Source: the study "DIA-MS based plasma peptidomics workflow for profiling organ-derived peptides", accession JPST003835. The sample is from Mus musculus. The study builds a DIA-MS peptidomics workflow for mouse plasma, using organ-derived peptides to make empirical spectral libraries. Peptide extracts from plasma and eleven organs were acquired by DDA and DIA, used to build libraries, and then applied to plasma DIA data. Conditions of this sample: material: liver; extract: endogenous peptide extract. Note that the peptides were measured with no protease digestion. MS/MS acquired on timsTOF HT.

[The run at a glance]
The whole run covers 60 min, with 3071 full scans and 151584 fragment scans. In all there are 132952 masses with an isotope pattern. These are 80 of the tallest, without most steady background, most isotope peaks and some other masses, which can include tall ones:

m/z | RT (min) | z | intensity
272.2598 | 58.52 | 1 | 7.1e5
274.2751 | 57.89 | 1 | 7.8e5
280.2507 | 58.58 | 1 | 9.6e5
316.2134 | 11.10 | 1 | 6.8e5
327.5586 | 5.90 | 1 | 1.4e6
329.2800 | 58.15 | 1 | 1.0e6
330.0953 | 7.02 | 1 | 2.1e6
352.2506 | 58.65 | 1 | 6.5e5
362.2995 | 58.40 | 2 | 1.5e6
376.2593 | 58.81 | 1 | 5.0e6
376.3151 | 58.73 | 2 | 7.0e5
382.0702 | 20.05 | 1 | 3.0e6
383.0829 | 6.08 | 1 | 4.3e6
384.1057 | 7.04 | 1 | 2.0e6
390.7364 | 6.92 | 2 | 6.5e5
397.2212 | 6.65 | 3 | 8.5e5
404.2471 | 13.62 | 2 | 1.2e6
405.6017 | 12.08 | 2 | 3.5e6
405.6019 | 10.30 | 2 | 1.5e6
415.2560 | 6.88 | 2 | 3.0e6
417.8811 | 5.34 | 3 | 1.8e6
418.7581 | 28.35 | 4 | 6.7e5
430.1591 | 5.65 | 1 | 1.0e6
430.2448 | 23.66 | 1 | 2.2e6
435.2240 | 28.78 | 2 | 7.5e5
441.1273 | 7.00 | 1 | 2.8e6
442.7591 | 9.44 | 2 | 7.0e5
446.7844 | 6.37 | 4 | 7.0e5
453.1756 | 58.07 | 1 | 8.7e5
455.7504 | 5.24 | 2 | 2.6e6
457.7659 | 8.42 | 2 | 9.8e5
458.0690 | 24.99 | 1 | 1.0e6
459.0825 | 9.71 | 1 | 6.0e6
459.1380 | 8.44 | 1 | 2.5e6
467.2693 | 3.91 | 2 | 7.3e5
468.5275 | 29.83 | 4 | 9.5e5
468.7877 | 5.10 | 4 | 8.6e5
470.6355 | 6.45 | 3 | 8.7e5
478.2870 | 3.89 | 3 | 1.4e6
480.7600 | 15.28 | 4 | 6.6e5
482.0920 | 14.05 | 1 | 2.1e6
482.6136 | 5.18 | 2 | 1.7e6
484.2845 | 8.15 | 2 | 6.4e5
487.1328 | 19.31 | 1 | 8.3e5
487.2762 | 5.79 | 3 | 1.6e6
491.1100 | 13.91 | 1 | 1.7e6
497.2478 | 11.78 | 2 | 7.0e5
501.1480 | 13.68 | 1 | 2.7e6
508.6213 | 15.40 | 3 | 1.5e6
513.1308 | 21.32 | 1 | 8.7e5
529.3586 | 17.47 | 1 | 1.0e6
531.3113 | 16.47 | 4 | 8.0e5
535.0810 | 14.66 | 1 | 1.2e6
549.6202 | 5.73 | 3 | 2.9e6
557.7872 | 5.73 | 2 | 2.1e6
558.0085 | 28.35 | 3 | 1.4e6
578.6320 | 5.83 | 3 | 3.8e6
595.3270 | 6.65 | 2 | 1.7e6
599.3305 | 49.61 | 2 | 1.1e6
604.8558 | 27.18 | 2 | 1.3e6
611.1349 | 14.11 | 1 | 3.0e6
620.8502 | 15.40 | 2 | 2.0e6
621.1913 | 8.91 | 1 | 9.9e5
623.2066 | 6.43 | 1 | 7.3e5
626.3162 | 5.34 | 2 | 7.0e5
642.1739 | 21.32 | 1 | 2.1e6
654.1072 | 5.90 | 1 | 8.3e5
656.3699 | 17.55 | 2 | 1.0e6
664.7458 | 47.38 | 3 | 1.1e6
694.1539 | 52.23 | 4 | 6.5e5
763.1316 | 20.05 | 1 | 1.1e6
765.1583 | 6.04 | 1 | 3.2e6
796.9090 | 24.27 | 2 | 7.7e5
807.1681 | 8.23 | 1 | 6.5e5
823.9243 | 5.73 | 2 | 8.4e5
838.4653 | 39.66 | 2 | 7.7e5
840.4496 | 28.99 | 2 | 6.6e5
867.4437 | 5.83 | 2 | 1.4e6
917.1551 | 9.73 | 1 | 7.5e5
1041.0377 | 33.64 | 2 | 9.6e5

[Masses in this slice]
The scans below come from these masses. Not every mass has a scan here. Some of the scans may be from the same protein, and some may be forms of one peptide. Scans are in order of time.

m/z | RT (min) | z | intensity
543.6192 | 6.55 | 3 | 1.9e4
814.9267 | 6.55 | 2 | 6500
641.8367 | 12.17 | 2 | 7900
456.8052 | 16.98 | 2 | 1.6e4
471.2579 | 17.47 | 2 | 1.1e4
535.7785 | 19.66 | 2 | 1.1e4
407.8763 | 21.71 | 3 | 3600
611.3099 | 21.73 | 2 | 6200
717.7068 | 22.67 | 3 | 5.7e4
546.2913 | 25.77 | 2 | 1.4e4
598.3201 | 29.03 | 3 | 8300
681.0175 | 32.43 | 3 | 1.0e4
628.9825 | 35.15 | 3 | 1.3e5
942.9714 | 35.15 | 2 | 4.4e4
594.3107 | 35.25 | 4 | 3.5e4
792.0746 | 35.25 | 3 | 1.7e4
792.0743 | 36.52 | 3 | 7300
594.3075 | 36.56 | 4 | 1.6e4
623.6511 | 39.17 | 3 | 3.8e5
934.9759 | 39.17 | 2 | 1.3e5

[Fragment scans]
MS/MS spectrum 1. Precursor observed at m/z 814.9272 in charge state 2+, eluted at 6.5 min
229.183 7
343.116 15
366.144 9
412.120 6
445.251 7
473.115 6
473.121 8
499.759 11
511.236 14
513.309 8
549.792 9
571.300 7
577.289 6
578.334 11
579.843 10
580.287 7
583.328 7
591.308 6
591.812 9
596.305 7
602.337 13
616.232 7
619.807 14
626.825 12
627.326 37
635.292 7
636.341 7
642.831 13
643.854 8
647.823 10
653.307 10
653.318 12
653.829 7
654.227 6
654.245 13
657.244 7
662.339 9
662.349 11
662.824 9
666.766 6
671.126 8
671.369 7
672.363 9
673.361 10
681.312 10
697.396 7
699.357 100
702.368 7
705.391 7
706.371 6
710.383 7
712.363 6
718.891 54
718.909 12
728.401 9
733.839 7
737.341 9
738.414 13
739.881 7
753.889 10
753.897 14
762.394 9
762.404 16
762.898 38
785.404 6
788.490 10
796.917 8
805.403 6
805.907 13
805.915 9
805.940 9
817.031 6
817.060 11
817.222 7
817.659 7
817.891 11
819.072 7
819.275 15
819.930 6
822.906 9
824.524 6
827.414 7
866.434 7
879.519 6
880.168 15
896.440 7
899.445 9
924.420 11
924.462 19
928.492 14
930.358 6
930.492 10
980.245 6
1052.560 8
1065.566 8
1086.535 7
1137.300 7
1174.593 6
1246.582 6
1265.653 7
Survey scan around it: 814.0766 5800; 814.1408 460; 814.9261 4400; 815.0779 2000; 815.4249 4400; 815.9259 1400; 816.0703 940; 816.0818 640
Annotation: y6 577.289 | y7 705.391 | y9 930.492 | b5 571.300 | b6 699.357 | b8 924.462 | b9 1052.560 | b10++ 591.308 | b11++ 626.825 | b12++ 662.339 | b13++ 718.891 | b14++ 762.404 | b12-NH3++ 653.829 | b13-NH3++ 710.383 | b14-NH3++ 753.889 | p-H2O++ 805.915
Peptide call: RSQAQQPQKEAALSS [confident]

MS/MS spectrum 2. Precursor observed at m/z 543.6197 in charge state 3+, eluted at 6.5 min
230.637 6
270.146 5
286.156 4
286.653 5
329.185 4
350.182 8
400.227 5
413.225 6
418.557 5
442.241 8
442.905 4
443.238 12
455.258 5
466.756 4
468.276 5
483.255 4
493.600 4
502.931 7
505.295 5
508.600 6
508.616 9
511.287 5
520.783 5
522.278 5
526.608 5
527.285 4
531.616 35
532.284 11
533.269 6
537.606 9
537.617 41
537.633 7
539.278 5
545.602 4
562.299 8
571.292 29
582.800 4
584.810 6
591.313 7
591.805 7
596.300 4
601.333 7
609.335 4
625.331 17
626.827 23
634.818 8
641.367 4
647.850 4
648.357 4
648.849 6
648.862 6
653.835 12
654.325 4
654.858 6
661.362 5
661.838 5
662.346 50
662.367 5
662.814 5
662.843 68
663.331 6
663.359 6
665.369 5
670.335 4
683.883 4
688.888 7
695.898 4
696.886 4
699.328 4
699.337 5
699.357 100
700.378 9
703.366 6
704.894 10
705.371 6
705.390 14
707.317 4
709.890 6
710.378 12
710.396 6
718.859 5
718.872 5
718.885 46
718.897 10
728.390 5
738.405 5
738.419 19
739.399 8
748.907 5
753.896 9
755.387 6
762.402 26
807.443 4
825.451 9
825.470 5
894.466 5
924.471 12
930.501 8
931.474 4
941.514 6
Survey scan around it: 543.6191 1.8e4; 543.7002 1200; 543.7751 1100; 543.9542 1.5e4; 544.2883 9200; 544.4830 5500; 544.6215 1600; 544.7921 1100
Same neutral mass as scan 1, in a different charge state and at about the same time. Recurring here: that scan's b6, b8, b10++, b11++, b12++, b13++, b14++ and y9.
Annotation: y7 705.371 | y9 930.501 | b4 443.238 | b5 571.292 | b5++ 286.156 | b6 699.357 | b6++ 350.182 | b8 924.471 | b10++ 591.313 | b11++ 626.827 | b12++ 662.346 | b13++ 718.885 | b14++ 762.402 | y10-H2O++ 520.783 | y11-H2O++ 584.810 | b10-NH3++ 582.800 | b12-NH3++ 653.835 | b13-H2O++ 709.890 | b13-NH3++ 710.378 | b14-NH3++ 753.896 | p-H2O+++ 537.617 | int KEA 329.185 | int PQKE 483.255 | int PQKEAA 625.331 | b12++ iso1 662.843 | b13-H2O++ iso1 710.396
Peptide call: RSQAQQPQKEAALSS [confident]

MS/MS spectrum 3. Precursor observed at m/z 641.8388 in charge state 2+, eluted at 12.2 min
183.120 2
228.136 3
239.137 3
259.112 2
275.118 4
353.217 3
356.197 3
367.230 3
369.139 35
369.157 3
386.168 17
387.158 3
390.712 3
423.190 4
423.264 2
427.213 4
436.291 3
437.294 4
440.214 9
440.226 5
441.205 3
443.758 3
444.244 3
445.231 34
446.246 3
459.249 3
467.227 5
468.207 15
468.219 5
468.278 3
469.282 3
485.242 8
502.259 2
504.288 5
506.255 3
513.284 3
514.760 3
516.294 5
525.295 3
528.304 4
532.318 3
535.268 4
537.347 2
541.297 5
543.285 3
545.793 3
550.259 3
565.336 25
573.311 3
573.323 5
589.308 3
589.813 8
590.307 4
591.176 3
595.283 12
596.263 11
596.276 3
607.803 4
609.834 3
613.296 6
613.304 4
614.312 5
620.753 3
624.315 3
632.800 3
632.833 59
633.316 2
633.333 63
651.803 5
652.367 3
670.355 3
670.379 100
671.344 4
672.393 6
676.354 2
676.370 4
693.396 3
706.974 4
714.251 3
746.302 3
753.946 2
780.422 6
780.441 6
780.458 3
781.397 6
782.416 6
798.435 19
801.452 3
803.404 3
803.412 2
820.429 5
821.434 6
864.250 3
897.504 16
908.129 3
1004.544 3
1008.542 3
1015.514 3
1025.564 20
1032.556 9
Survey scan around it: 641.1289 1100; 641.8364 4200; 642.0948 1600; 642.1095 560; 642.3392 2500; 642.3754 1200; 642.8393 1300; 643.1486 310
Annotation: y4 445.231 | y5 573.323 | y6 670.379 | y7 798.435 | y8 897.504 | y9 1025.564 | y9++ 513.284 | b3 386.168 | b4 485.242 | b5 613.296 | b10++ 589.308 | y4-H2O 427.213 | y6-H2O 652.367 | y7-H2O 780.422 | y7-H2O++ 390.712 | y9-NH3 1008.542 | b3-NH3 369.139 | b4-H2O 467.227 | b4-NH3 468.207 | b5-H2O 595.283 | b5-NH3 596.263 | b7-H2O 820.429 | b8-H2O++ 459.249 | p-H2O++ 632.833 | p-NH3++ 633.316 | int QV 228.136 | int PKPL 436.291 | int KPLE 468.278 | int PKPLE 565.336 | p-H2O++ iso1 633.333
Peptide call: QEQVQPKPLES [confident]

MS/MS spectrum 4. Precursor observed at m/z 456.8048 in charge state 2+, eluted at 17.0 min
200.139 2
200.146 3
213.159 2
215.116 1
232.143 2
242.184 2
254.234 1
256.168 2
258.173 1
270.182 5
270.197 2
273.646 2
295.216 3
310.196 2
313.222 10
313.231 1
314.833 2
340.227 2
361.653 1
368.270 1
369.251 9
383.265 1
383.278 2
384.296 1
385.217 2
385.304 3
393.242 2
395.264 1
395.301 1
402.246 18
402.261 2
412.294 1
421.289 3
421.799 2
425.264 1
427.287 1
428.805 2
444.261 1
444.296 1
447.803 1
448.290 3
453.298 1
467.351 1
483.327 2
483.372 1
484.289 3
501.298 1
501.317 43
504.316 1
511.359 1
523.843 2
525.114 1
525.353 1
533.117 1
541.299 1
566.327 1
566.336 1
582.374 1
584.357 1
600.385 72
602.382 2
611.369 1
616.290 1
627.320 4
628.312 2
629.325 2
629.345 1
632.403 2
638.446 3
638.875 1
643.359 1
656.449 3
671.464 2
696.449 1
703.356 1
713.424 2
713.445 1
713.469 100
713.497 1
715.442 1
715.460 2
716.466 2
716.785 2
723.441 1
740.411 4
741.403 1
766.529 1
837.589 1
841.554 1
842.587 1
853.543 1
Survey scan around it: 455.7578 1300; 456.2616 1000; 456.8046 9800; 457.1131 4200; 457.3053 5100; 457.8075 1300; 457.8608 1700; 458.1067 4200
Annotation: y2 232.143 | y4 402.246 | y5 501.317 | y6 600.385 | y7 713.469 | y8 841.554 | y8++ 421.289 | b2 200.139 | b3 313.222 | b4 412.294 | b5 511.359 | y2-NH3 215.116 | y4-NH3 385.217 | y5-NH3 484.289 | y7-NH3 696.449 | b3-H2O 295.216 | b4-NH3 395.264 | a4 384.296 | p-H2O++ 447.803 | p-NH3++ 448.290 | int LV 213.159 | int VVG 256.168 | int VGL 270.182 | int LVVG 369.251
Peptide call: AKLVVGLRG [confident]

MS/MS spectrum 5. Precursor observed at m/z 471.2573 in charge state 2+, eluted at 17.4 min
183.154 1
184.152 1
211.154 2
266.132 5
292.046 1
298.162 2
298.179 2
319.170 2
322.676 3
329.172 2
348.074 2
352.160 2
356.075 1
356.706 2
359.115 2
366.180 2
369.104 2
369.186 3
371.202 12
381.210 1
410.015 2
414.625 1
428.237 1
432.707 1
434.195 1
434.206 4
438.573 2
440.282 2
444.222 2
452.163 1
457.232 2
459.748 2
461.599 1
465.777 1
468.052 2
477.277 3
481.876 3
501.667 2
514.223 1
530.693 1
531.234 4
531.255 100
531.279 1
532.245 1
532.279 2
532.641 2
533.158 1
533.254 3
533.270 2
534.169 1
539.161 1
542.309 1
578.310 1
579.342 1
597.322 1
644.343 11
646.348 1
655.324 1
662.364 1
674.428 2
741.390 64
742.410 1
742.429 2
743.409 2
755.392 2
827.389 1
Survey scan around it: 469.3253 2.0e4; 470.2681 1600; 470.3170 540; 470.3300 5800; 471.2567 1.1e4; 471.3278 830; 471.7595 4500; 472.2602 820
Annotation: y3 319.170 | y4 434.195 | y5 531.255 | y5++ 266.132 | y6 644.343 | y6++ 322.676 | y7 741.390 | y7++ 371.202 | b3 298.179 | y5-NH3 514.223
Peptide call: SIPLPDRGS [confident]

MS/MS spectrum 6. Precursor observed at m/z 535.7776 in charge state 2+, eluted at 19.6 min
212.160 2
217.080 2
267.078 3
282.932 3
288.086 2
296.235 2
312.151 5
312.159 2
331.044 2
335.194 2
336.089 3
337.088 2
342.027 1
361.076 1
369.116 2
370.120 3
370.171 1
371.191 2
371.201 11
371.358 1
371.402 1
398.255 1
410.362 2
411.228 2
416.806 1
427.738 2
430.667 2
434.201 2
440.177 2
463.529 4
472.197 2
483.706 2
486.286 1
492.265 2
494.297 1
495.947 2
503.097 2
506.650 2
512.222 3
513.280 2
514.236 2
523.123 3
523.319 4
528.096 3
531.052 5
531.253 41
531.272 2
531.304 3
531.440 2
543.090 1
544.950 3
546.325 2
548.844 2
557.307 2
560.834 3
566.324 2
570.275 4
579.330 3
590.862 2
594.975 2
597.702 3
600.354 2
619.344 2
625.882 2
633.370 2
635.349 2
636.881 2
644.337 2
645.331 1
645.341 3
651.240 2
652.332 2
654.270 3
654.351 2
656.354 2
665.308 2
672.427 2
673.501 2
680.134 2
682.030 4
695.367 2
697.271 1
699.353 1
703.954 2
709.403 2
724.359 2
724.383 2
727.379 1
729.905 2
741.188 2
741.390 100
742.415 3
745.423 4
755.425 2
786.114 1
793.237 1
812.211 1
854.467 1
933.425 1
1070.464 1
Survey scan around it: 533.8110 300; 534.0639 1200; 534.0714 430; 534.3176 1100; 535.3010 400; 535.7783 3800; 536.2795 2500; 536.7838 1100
Relative to scan 5, the neutral mass is about 129.04 Da heavier. Recurring here: scan 5's y4, y5, y6, y7 and y7++.
Annotation: y4 434.201 | y5 531.253 | y6 644.337 | y7 741.390 | y7++ 371.201 | y8 854.467 | y8++ 427.738 | b2 217.080 | y7-NH3 724.359 | b3-H2O 312.159 | b6-H2O 619.344
Peptide call: ESIPLPDRGS [confident]

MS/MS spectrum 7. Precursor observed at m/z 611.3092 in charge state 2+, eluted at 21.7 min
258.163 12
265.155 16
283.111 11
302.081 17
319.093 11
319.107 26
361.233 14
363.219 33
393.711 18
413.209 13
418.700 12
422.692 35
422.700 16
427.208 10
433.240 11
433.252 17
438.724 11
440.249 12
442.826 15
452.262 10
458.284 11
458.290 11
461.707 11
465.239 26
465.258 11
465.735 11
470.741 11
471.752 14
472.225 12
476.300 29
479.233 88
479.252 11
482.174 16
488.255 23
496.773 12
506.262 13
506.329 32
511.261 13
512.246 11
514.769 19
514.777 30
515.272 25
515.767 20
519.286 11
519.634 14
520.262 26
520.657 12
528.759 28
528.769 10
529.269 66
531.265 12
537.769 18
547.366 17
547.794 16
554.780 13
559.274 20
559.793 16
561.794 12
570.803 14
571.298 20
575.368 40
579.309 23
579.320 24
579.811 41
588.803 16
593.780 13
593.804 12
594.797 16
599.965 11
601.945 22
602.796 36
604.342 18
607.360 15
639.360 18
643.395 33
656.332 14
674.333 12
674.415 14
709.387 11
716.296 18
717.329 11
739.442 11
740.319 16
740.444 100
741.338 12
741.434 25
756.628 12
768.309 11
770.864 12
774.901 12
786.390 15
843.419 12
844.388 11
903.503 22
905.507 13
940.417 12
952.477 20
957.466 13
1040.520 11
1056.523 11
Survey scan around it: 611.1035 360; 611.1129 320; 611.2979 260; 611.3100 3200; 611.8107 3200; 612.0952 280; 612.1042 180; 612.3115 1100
Annotation: y2 265.155 | y4 506.329 | y5 643.395 | y6 740.444 | y7 903.503 | y7++ 452.262 | b3 319.107 | b4 482.174 | b6 716.296 | b7 844.388 | b7++ 422.692 | b8 957.466 | b8++ 479.233 | b9 1056.523 | b9++ 528.769 | b3-NH3 302.081 | b8-NH3 940.417 | b9-NH3++ 520.262 | p-CH4SO++ 579.309 | p-NH3++ 602.796 | int PHKL 476.300 | int PHKLV 575.368
Peptide call: NGM[Oxidation]YPHKLVF [confident]

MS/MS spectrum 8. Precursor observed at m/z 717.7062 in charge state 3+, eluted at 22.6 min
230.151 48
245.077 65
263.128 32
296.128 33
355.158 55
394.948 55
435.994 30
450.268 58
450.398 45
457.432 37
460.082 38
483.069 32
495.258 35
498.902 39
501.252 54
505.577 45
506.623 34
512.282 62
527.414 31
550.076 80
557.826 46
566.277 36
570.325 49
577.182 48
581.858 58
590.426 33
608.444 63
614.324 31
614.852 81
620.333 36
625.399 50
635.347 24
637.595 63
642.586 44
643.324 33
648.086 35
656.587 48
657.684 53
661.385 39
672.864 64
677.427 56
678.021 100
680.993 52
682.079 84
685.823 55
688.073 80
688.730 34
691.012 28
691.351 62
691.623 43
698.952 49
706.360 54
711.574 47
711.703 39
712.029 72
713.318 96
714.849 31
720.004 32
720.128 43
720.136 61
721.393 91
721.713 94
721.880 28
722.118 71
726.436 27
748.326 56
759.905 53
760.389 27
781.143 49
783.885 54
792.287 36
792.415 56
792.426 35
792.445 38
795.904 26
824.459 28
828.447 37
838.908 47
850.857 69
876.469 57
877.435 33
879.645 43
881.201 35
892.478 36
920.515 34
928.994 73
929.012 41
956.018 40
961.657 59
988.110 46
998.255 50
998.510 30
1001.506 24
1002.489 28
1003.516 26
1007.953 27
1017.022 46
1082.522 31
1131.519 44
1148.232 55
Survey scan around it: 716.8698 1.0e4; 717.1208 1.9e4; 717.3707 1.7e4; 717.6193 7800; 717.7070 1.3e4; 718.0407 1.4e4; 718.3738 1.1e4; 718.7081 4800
Annotation: y14++ 672.864 | y17++ 877.435 | b9 1001.506 | b18++ 892.478 | p-H2O+++ 711.703 | p-NH3+++ 712.029
Peptide call: VQGLFMMPPAGVGLGSLKSDF [unlikely]; QFMGRTGTSWAFILLFYL [unlikely]
The evidence is split between these peptides.

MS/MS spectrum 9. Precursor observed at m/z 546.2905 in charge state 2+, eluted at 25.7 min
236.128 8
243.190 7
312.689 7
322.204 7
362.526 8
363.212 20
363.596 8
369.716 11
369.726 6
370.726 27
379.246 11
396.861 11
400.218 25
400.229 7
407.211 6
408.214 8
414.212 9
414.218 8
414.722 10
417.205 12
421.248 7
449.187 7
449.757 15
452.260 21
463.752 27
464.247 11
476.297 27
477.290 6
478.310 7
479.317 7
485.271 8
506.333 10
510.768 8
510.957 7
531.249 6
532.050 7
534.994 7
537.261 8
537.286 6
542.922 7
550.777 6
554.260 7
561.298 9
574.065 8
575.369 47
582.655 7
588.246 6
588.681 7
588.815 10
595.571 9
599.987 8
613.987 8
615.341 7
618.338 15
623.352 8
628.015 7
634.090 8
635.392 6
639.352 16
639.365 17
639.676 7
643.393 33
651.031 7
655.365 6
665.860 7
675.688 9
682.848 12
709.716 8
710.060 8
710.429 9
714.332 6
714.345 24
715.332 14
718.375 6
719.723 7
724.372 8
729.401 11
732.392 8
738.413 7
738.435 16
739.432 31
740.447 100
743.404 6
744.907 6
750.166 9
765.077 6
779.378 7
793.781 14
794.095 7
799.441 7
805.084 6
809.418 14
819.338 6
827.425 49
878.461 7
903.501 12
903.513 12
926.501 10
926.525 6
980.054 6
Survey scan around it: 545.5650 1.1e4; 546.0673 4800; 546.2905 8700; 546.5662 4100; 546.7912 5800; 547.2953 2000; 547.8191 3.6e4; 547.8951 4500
Relative to scan 7, this peptide measures about 130.04 Da lighter. Recurring here: that scan's y4, y5, y6, y7 and y7++. Moved by the same mass, divided by the ion's charge: scan 7's b7 to 714.345 (b6 here), b8 to 827.425 (b7 here), b8++ to 414.218 (b7++ here), b9 to 926.501 (b8 here), b9++ to 463.752 (b8++ here).
Annotation: y4 506.333 | y5 643.393 | y5++ 322.204 | y6 740.447 | y6++ 370.726 | y7 903.513 | y7++ 452.260 | b4 449.187 | b6 714.345 | b7 827.425 | b7++ 414.218 | b8 926.501 | b8++ 463.752 | b7-H2O 809.418 | p-H2O++ 537.286 | int HKL 379.246 | int PHKL 476.297 | int PHKLV 575.369
Peptide call: GMYPHKLVF [confident]

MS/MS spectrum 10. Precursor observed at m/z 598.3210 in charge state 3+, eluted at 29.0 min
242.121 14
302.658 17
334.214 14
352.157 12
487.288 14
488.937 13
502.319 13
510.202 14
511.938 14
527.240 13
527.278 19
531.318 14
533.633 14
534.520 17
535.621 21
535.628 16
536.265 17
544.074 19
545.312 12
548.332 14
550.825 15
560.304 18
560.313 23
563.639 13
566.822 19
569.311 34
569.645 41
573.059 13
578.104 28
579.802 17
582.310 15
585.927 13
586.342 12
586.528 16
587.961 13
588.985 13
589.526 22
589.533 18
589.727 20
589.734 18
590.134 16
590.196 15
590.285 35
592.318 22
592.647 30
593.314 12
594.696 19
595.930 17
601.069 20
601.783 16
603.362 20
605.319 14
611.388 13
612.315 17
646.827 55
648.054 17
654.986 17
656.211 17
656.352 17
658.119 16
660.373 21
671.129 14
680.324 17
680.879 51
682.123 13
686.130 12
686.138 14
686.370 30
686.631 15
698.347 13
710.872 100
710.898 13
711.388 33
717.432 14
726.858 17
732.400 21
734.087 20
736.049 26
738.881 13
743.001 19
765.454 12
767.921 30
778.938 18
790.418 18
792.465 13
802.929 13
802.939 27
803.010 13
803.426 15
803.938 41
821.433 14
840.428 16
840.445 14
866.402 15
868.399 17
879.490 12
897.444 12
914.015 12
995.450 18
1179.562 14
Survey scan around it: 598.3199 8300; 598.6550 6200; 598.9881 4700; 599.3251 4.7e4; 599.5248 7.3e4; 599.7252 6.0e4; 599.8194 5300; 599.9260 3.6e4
Annotation: y5++ 302.658 | y7 866.402 | y8 995.450 | y10 1179.562 | y10++ 590.285 | y11++ 646.827 | y12++ 710.872 | y14++ 802.939 | y14+++ 535.628 | y15+++ 569.311 | b7-H2O++ 334.214 | p-H2O+++ 592.318 | p-NH3+++ 592.647 | y15+++ iso1 569.645
Peptide call: STALKIALEFDKDRAD [probable]

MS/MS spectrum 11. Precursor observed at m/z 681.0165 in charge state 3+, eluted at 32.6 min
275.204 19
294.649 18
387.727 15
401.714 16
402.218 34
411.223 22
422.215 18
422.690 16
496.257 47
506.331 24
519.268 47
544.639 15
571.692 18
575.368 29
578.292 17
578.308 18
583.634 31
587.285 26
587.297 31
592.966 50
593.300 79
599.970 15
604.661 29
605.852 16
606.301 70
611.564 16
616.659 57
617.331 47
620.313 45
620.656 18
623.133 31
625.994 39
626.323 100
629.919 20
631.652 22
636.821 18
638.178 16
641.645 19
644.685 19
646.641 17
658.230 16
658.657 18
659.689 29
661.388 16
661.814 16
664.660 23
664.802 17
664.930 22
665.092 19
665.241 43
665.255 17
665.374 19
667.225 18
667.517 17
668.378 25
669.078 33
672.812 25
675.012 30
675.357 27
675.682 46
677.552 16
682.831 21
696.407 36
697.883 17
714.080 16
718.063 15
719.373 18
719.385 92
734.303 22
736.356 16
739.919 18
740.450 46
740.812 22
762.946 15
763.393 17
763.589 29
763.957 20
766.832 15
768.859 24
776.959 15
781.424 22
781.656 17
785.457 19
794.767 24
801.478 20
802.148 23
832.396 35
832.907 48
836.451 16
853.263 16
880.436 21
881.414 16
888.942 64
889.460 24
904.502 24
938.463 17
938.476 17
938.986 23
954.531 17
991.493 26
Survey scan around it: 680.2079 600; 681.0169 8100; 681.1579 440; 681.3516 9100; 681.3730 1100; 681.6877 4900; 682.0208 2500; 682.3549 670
Compared with scan 7, this peptide measures about 819.42 Da heavier. Shared peaks include scan 7's y4 and y6. Shifted by that mass, divided by the ion's charge: scan 7's b7++ to 832.396 (b14++ here), b8++ to 888.942 (b15++ here), b9++ to 938.476 (b16++ here).
Annotation: y4 506.331 | y6 740.450 | y15+++ 599.970 | b4 519.268 | b5 606.301 | b6 719.385 | b9 991.493 | b9++ 496.257 | b14++ 832.396 | b15++ 888.942 | b16++ 938.476 | b5-H2O++ 294.649 | b7-H2O++ 401.714 | b15-NH3++ 880.436 | a5 578.308 | p-H2O+++ 675.012 | int PHKLV 575.368
Peptide call: RSQFSLTNGM[Oxidation]YPHKLVF [confident]

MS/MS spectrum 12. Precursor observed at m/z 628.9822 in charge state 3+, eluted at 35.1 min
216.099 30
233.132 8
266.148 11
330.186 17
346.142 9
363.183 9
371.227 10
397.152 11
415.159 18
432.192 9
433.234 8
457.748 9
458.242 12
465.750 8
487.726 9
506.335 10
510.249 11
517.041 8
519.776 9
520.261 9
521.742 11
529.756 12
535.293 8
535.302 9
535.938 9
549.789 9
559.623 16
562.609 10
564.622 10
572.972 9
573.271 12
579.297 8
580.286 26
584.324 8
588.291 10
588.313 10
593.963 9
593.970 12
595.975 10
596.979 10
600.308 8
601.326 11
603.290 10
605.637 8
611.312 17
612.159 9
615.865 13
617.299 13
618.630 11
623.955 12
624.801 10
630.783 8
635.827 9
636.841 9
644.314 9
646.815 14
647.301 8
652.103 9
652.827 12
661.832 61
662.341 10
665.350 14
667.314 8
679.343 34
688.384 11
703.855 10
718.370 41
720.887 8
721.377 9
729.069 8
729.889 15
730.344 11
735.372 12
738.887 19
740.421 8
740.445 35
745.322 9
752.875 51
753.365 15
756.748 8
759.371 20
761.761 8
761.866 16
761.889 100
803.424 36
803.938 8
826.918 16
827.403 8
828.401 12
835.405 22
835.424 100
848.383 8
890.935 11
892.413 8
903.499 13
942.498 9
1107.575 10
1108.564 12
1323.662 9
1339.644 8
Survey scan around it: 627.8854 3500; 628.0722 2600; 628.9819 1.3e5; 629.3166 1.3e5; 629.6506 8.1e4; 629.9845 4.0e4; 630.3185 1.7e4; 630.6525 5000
Relative to scan 11, this peptide measures about 156.10 Da lighter. Shared peaks include that scan's y4 and y6. Shifted by that mass: that scan's b9 to 835.405 (b8 here).
Annotation: y4 506.335 | y6 740.445 | y7 903.499 | y9 1107.575 | y10++ 611.312 | y11++ 661.832 | y12++ 718.370 | y13++ 761.889 | y14++ 835.424 | b2 216.099 | b8 835.405 | y11-H2O++ 652.827 | y13-CH4SO++ 729.889 | y13-H2O++ 752.875 | y13-NH3++ 753.365 | y14-CH4SO++ 803.424 | y14-NH3++ 826.918 | y15-NH3++ 890.935 | b3-NH3 346.142 | b4-H2O 432.192 | b6-NH3 647.301
Peptide call: SQFSLTNGM[Oxidation]YPHKLVF [confident]

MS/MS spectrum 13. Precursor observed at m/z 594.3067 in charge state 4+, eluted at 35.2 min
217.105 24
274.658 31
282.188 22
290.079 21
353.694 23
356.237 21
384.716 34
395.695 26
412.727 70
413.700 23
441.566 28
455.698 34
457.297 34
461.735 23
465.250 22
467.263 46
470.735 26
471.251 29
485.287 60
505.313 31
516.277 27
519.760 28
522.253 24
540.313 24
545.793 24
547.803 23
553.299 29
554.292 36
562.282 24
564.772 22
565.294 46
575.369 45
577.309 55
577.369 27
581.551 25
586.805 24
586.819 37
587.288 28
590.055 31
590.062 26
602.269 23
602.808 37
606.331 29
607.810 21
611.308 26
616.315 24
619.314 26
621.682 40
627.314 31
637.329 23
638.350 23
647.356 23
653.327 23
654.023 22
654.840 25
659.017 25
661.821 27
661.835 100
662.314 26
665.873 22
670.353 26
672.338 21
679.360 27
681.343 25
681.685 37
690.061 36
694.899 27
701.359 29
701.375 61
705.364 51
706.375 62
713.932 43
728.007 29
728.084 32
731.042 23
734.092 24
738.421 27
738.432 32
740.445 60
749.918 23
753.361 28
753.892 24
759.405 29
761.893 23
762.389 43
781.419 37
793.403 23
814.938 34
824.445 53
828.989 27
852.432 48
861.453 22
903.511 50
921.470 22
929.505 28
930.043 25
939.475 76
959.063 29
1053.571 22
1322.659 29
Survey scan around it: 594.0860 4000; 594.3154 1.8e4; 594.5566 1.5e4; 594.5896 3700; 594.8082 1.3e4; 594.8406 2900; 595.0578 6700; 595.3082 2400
Against scan 11, this peptide measures about 333.17 Da heavier. Recurring here: that scan's y6. Moved by the same mass: scan 11's b4 to 852.432 (b7 here), b5 to 939.475 (b8 here).
Annotation: y6 740.445 | y7 903.511 | y9++ 554.292 | y10++ 611.308 | y11 1322.659 | y11++ 661.835 | y13++ 761.893 | b5 577.309 | b6 705.364 | b7 852.432 | b8 939.475 | y11-NH3++ 653.327 | b8-H2O 921.470 | a7 824.445 | p-NH3++++ 590.055
Peptide call: GYLRSQFSLTNGM[Oxidation]YPHKLVF [probable]

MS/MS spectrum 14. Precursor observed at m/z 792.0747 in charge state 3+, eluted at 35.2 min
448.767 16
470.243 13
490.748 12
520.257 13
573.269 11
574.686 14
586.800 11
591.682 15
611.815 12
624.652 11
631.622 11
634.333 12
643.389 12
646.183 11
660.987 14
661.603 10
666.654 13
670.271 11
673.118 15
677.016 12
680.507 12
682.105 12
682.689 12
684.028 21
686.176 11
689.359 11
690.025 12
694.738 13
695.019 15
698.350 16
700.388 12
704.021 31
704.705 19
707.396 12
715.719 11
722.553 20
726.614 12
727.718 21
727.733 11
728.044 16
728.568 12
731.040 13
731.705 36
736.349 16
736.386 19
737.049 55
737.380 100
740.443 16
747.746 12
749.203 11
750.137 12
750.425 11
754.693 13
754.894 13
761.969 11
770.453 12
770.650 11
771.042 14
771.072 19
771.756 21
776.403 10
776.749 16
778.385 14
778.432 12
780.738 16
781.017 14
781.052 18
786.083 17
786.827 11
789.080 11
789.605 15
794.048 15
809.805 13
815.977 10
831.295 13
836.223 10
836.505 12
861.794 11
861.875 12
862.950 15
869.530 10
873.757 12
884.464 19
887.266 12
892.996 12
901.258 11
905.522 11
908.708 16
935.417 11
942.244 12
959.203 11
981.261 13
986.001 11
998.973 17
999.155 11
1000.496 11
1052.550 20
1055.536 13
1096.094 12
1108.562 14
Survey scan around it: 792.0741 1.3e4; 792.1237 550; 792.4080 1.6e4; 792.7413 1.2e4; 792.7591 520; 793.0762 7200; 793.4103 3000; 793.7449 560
Compared with scan 11, this peptide measures about 333.17 Da heavier. The peaks in common include scan 11's y6. Shifted by that mass, divided by the ion's charge: that scan's b6 to 1052.550 (b9 here), b14++ to 998.973 (b17++ here), b15++ to 1055.536 (b18++ here).
Annotation: y5 643.389 | y6 740.443 | b8++ 470.243 | b9 1052.550 | b11++ 634.333 | b13++ 736.349 | b17++ 998.973 | b18++ 1055.536 | p-H2O+++ 786.083
Peptide call: GYLRSQFSLTNGM[Oxidation]YPHKLVF [probable]

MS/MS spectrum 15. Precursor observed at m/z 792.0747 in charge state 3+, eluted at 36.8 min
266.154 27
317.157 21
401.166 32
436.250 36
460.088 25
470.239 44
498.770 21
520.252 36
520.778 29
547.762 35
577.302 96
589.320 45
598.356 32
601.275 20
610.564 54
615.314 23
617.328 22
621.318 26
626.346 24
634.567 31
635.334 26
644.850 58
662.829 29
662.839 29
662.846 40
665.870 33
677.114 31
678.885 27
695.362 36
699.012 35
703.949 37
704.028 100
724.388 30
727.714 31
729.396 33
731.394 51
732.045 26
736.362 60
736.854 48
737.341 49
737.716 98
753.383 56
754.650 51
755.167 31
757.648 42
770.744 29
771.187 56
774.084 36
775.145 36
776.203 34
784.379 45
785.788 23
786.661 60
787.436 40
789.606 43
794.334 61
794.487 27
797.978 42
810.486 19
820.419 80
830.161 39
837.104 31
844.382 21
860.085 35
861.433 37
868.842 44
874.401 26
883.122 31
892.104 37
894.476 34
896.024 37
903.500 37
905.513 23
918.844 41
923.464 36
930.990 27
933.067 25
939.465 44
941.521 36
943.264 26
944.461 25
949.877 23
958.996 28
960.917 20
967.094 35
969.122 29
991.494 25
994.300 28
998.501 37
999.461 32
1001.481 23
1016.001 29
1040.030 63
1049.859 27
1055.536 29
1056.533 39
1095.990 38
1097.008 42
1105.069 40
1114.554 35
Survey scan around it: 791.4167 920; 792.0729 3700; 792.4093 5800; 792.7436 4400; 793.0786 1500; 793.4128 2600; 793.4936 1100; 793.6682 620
The same precursor as scan 14, but 2 min later. Shared peaks include scan 14's b8++, b13++ and b18++.
Annotation: y7 903.500 | b5 577.302 | b8 939.465 | b8++ 470.239 | b12++ 662.839 | b13++ 736.362 | b18++ 1055.536 | b19++ 1105.069 | y13-NH3++ 753.383 | p-CH4SO+++ 770.744
Peptide call: GYLRSQFSLTNGM[Oxidation]YPHKLVF [probable]

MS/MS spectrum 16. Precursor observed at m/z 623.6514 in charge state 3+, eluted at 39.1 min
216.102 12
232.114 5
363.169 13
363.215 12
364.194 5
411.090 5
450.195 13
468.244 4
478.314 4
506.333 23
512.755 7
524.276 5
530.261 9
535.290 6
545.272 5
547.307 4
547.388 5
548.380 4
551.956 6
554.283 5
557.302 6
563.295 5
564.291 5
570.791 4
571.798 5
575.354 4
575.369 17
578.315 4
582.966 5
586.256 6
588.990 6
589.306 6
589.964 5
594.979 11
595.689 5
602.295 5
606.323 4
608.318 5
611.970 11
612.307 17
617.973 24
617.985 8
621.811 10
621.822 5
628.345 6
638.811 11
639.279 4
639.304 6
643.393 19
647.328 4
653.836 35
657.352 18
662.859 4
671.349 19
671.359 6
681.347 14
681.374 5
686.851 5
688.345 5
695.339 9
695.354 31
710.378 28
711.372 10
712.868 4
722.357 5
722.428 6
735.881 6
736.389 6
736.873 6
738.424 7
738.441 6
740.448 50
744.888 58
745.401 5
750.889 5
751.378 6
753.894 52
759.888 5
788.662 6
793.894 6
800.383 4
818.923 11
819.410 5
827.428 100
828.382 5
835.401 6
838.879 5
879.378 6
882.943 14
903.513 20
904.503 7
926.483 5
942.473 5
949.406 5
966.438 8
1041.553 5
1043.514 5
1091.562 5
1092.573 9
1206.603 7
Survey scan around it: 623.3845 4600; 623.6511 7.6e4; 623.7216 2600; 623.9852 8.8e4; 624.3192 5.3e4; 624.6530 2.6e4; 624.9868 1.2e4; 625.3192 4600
Relative to scan 12, the neutral mass is about 15.99 Da lighter. The peaks in common include scan 12's b8, y4, y6 and y7. Moved by the same mass, divided by the ion's charge: that scan's y9 to 1091.562, y11++ to 653.836, y12++ to 710.378, y13++ to 753.894, y14++ to 827.428.
Annotation: y4 506.333 | y5 643.393 | y6 740.448 | y7 903.513 | y9 1091.562 | y11++ 653.836 | y12++ 710.378 | y13++ 753.894 | y14++ 827.428 | y14+++ 551.956 | b3 363.169 | b4 450.195 | b8 835.401 | b9 966.438 | y13-H2O++ 744.888 | y14-NH3++ 818.923 | y15-NH3++ 882.943 | b5-H2O 545.272 | b9-NH3 949.406 | b14-H2O++ 793.894 | p-NH3+++ 617.973 | int PHK 363.215 | int HKLV 478.314 | int PHKLV 575.369
Peptide call: SQFSLTNGMYPHKLVF [confident]

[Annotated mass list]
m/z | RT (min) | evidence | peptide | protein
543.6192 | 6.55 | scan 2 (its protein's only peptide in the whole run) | RSQAQQPQKEAALSS | Lsm12 (rests on one peptide)
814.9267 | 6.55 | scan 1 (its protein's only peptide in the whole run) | RSQAQQPQKEAALSS | Lsm12 (rests on one peptide)
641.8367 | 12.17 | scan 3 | QEQVQPKPLES | Apoa4
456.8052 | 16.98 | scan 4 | AKLVVGLRG | Lactb
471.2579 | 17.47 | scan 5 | SIPLPDRGS | Pnp
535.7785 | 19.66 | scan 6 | ESIPLPDRGS | Pnp
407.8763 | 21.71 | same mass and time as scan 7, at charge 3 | NGM[Oxidation]YPHKLVF | Rpl6
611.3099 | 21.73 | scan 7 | NGM[Oxidation]YPHKLVF | Rpl6
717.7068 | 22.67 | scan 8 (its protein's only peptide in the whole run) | VQGLFMMPPAGVGLGSLKSDF (only a guess) | Vps13d, if the peptide is right (rests on one peptide)
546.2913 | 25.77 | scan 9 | GMYPHKLVF | Rpl6
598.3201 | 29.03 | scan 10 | STALKIALEFDKDRAD | Lactb
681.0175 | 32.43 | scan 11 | RSQFSLTNGM[Oxidation]YPHKLVF | Rpl6
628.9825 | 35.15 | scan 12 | SQFSLTNGM[Oxidation]YPHKLVF | Rpl6
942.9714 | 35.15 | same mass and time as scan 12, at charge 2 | SQFSLTNGM[Oxidation]YPHKLVF | Rpl6
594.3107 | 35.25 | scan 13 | GYLRSQFSLTNGM[Oxidation]YPHKLVF | Rpl6
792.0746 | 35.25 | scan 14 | GYLRSQFSLTNGM[Oxidation]YPHKLVF | Rpl6
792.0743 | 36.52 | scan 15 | GYLRSQFSLTNGM[Oxidation]YPHKLVF | Rpl6
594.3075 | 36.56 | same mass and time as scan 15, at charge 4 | GYLRSQFSLTNGM[Oxidation]YPHKLVF | Rpl6
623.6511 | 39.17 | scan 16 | SQFSLTNGMYPHKLVF | Rpl6
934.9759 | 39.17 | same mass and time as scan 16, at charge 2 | SQFSLTNGMYPHKLVF | Rpl6

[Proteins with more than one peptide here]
- Scans 4 and 10: 2 peptides of Serine beta-lactamase-like protein LACTB, mitochondrial (Lactb, Q9EP89). These scans cover residues 54-62 and 536-551 of its 551 residues.
- Scans 5 and 6: 2 peptides of Purine nucleoside phosphorylase (Pnp, P23492). These scans cover residues 280-289 of its 289 residues.
- Scans 7, 9, 11, 12, 13, 14, 15 and 16: 5 peptides of Large ribosomal subunit protein eL6 (Rpl6, P47911). These scans cover residues 277-296 of its 296 residues.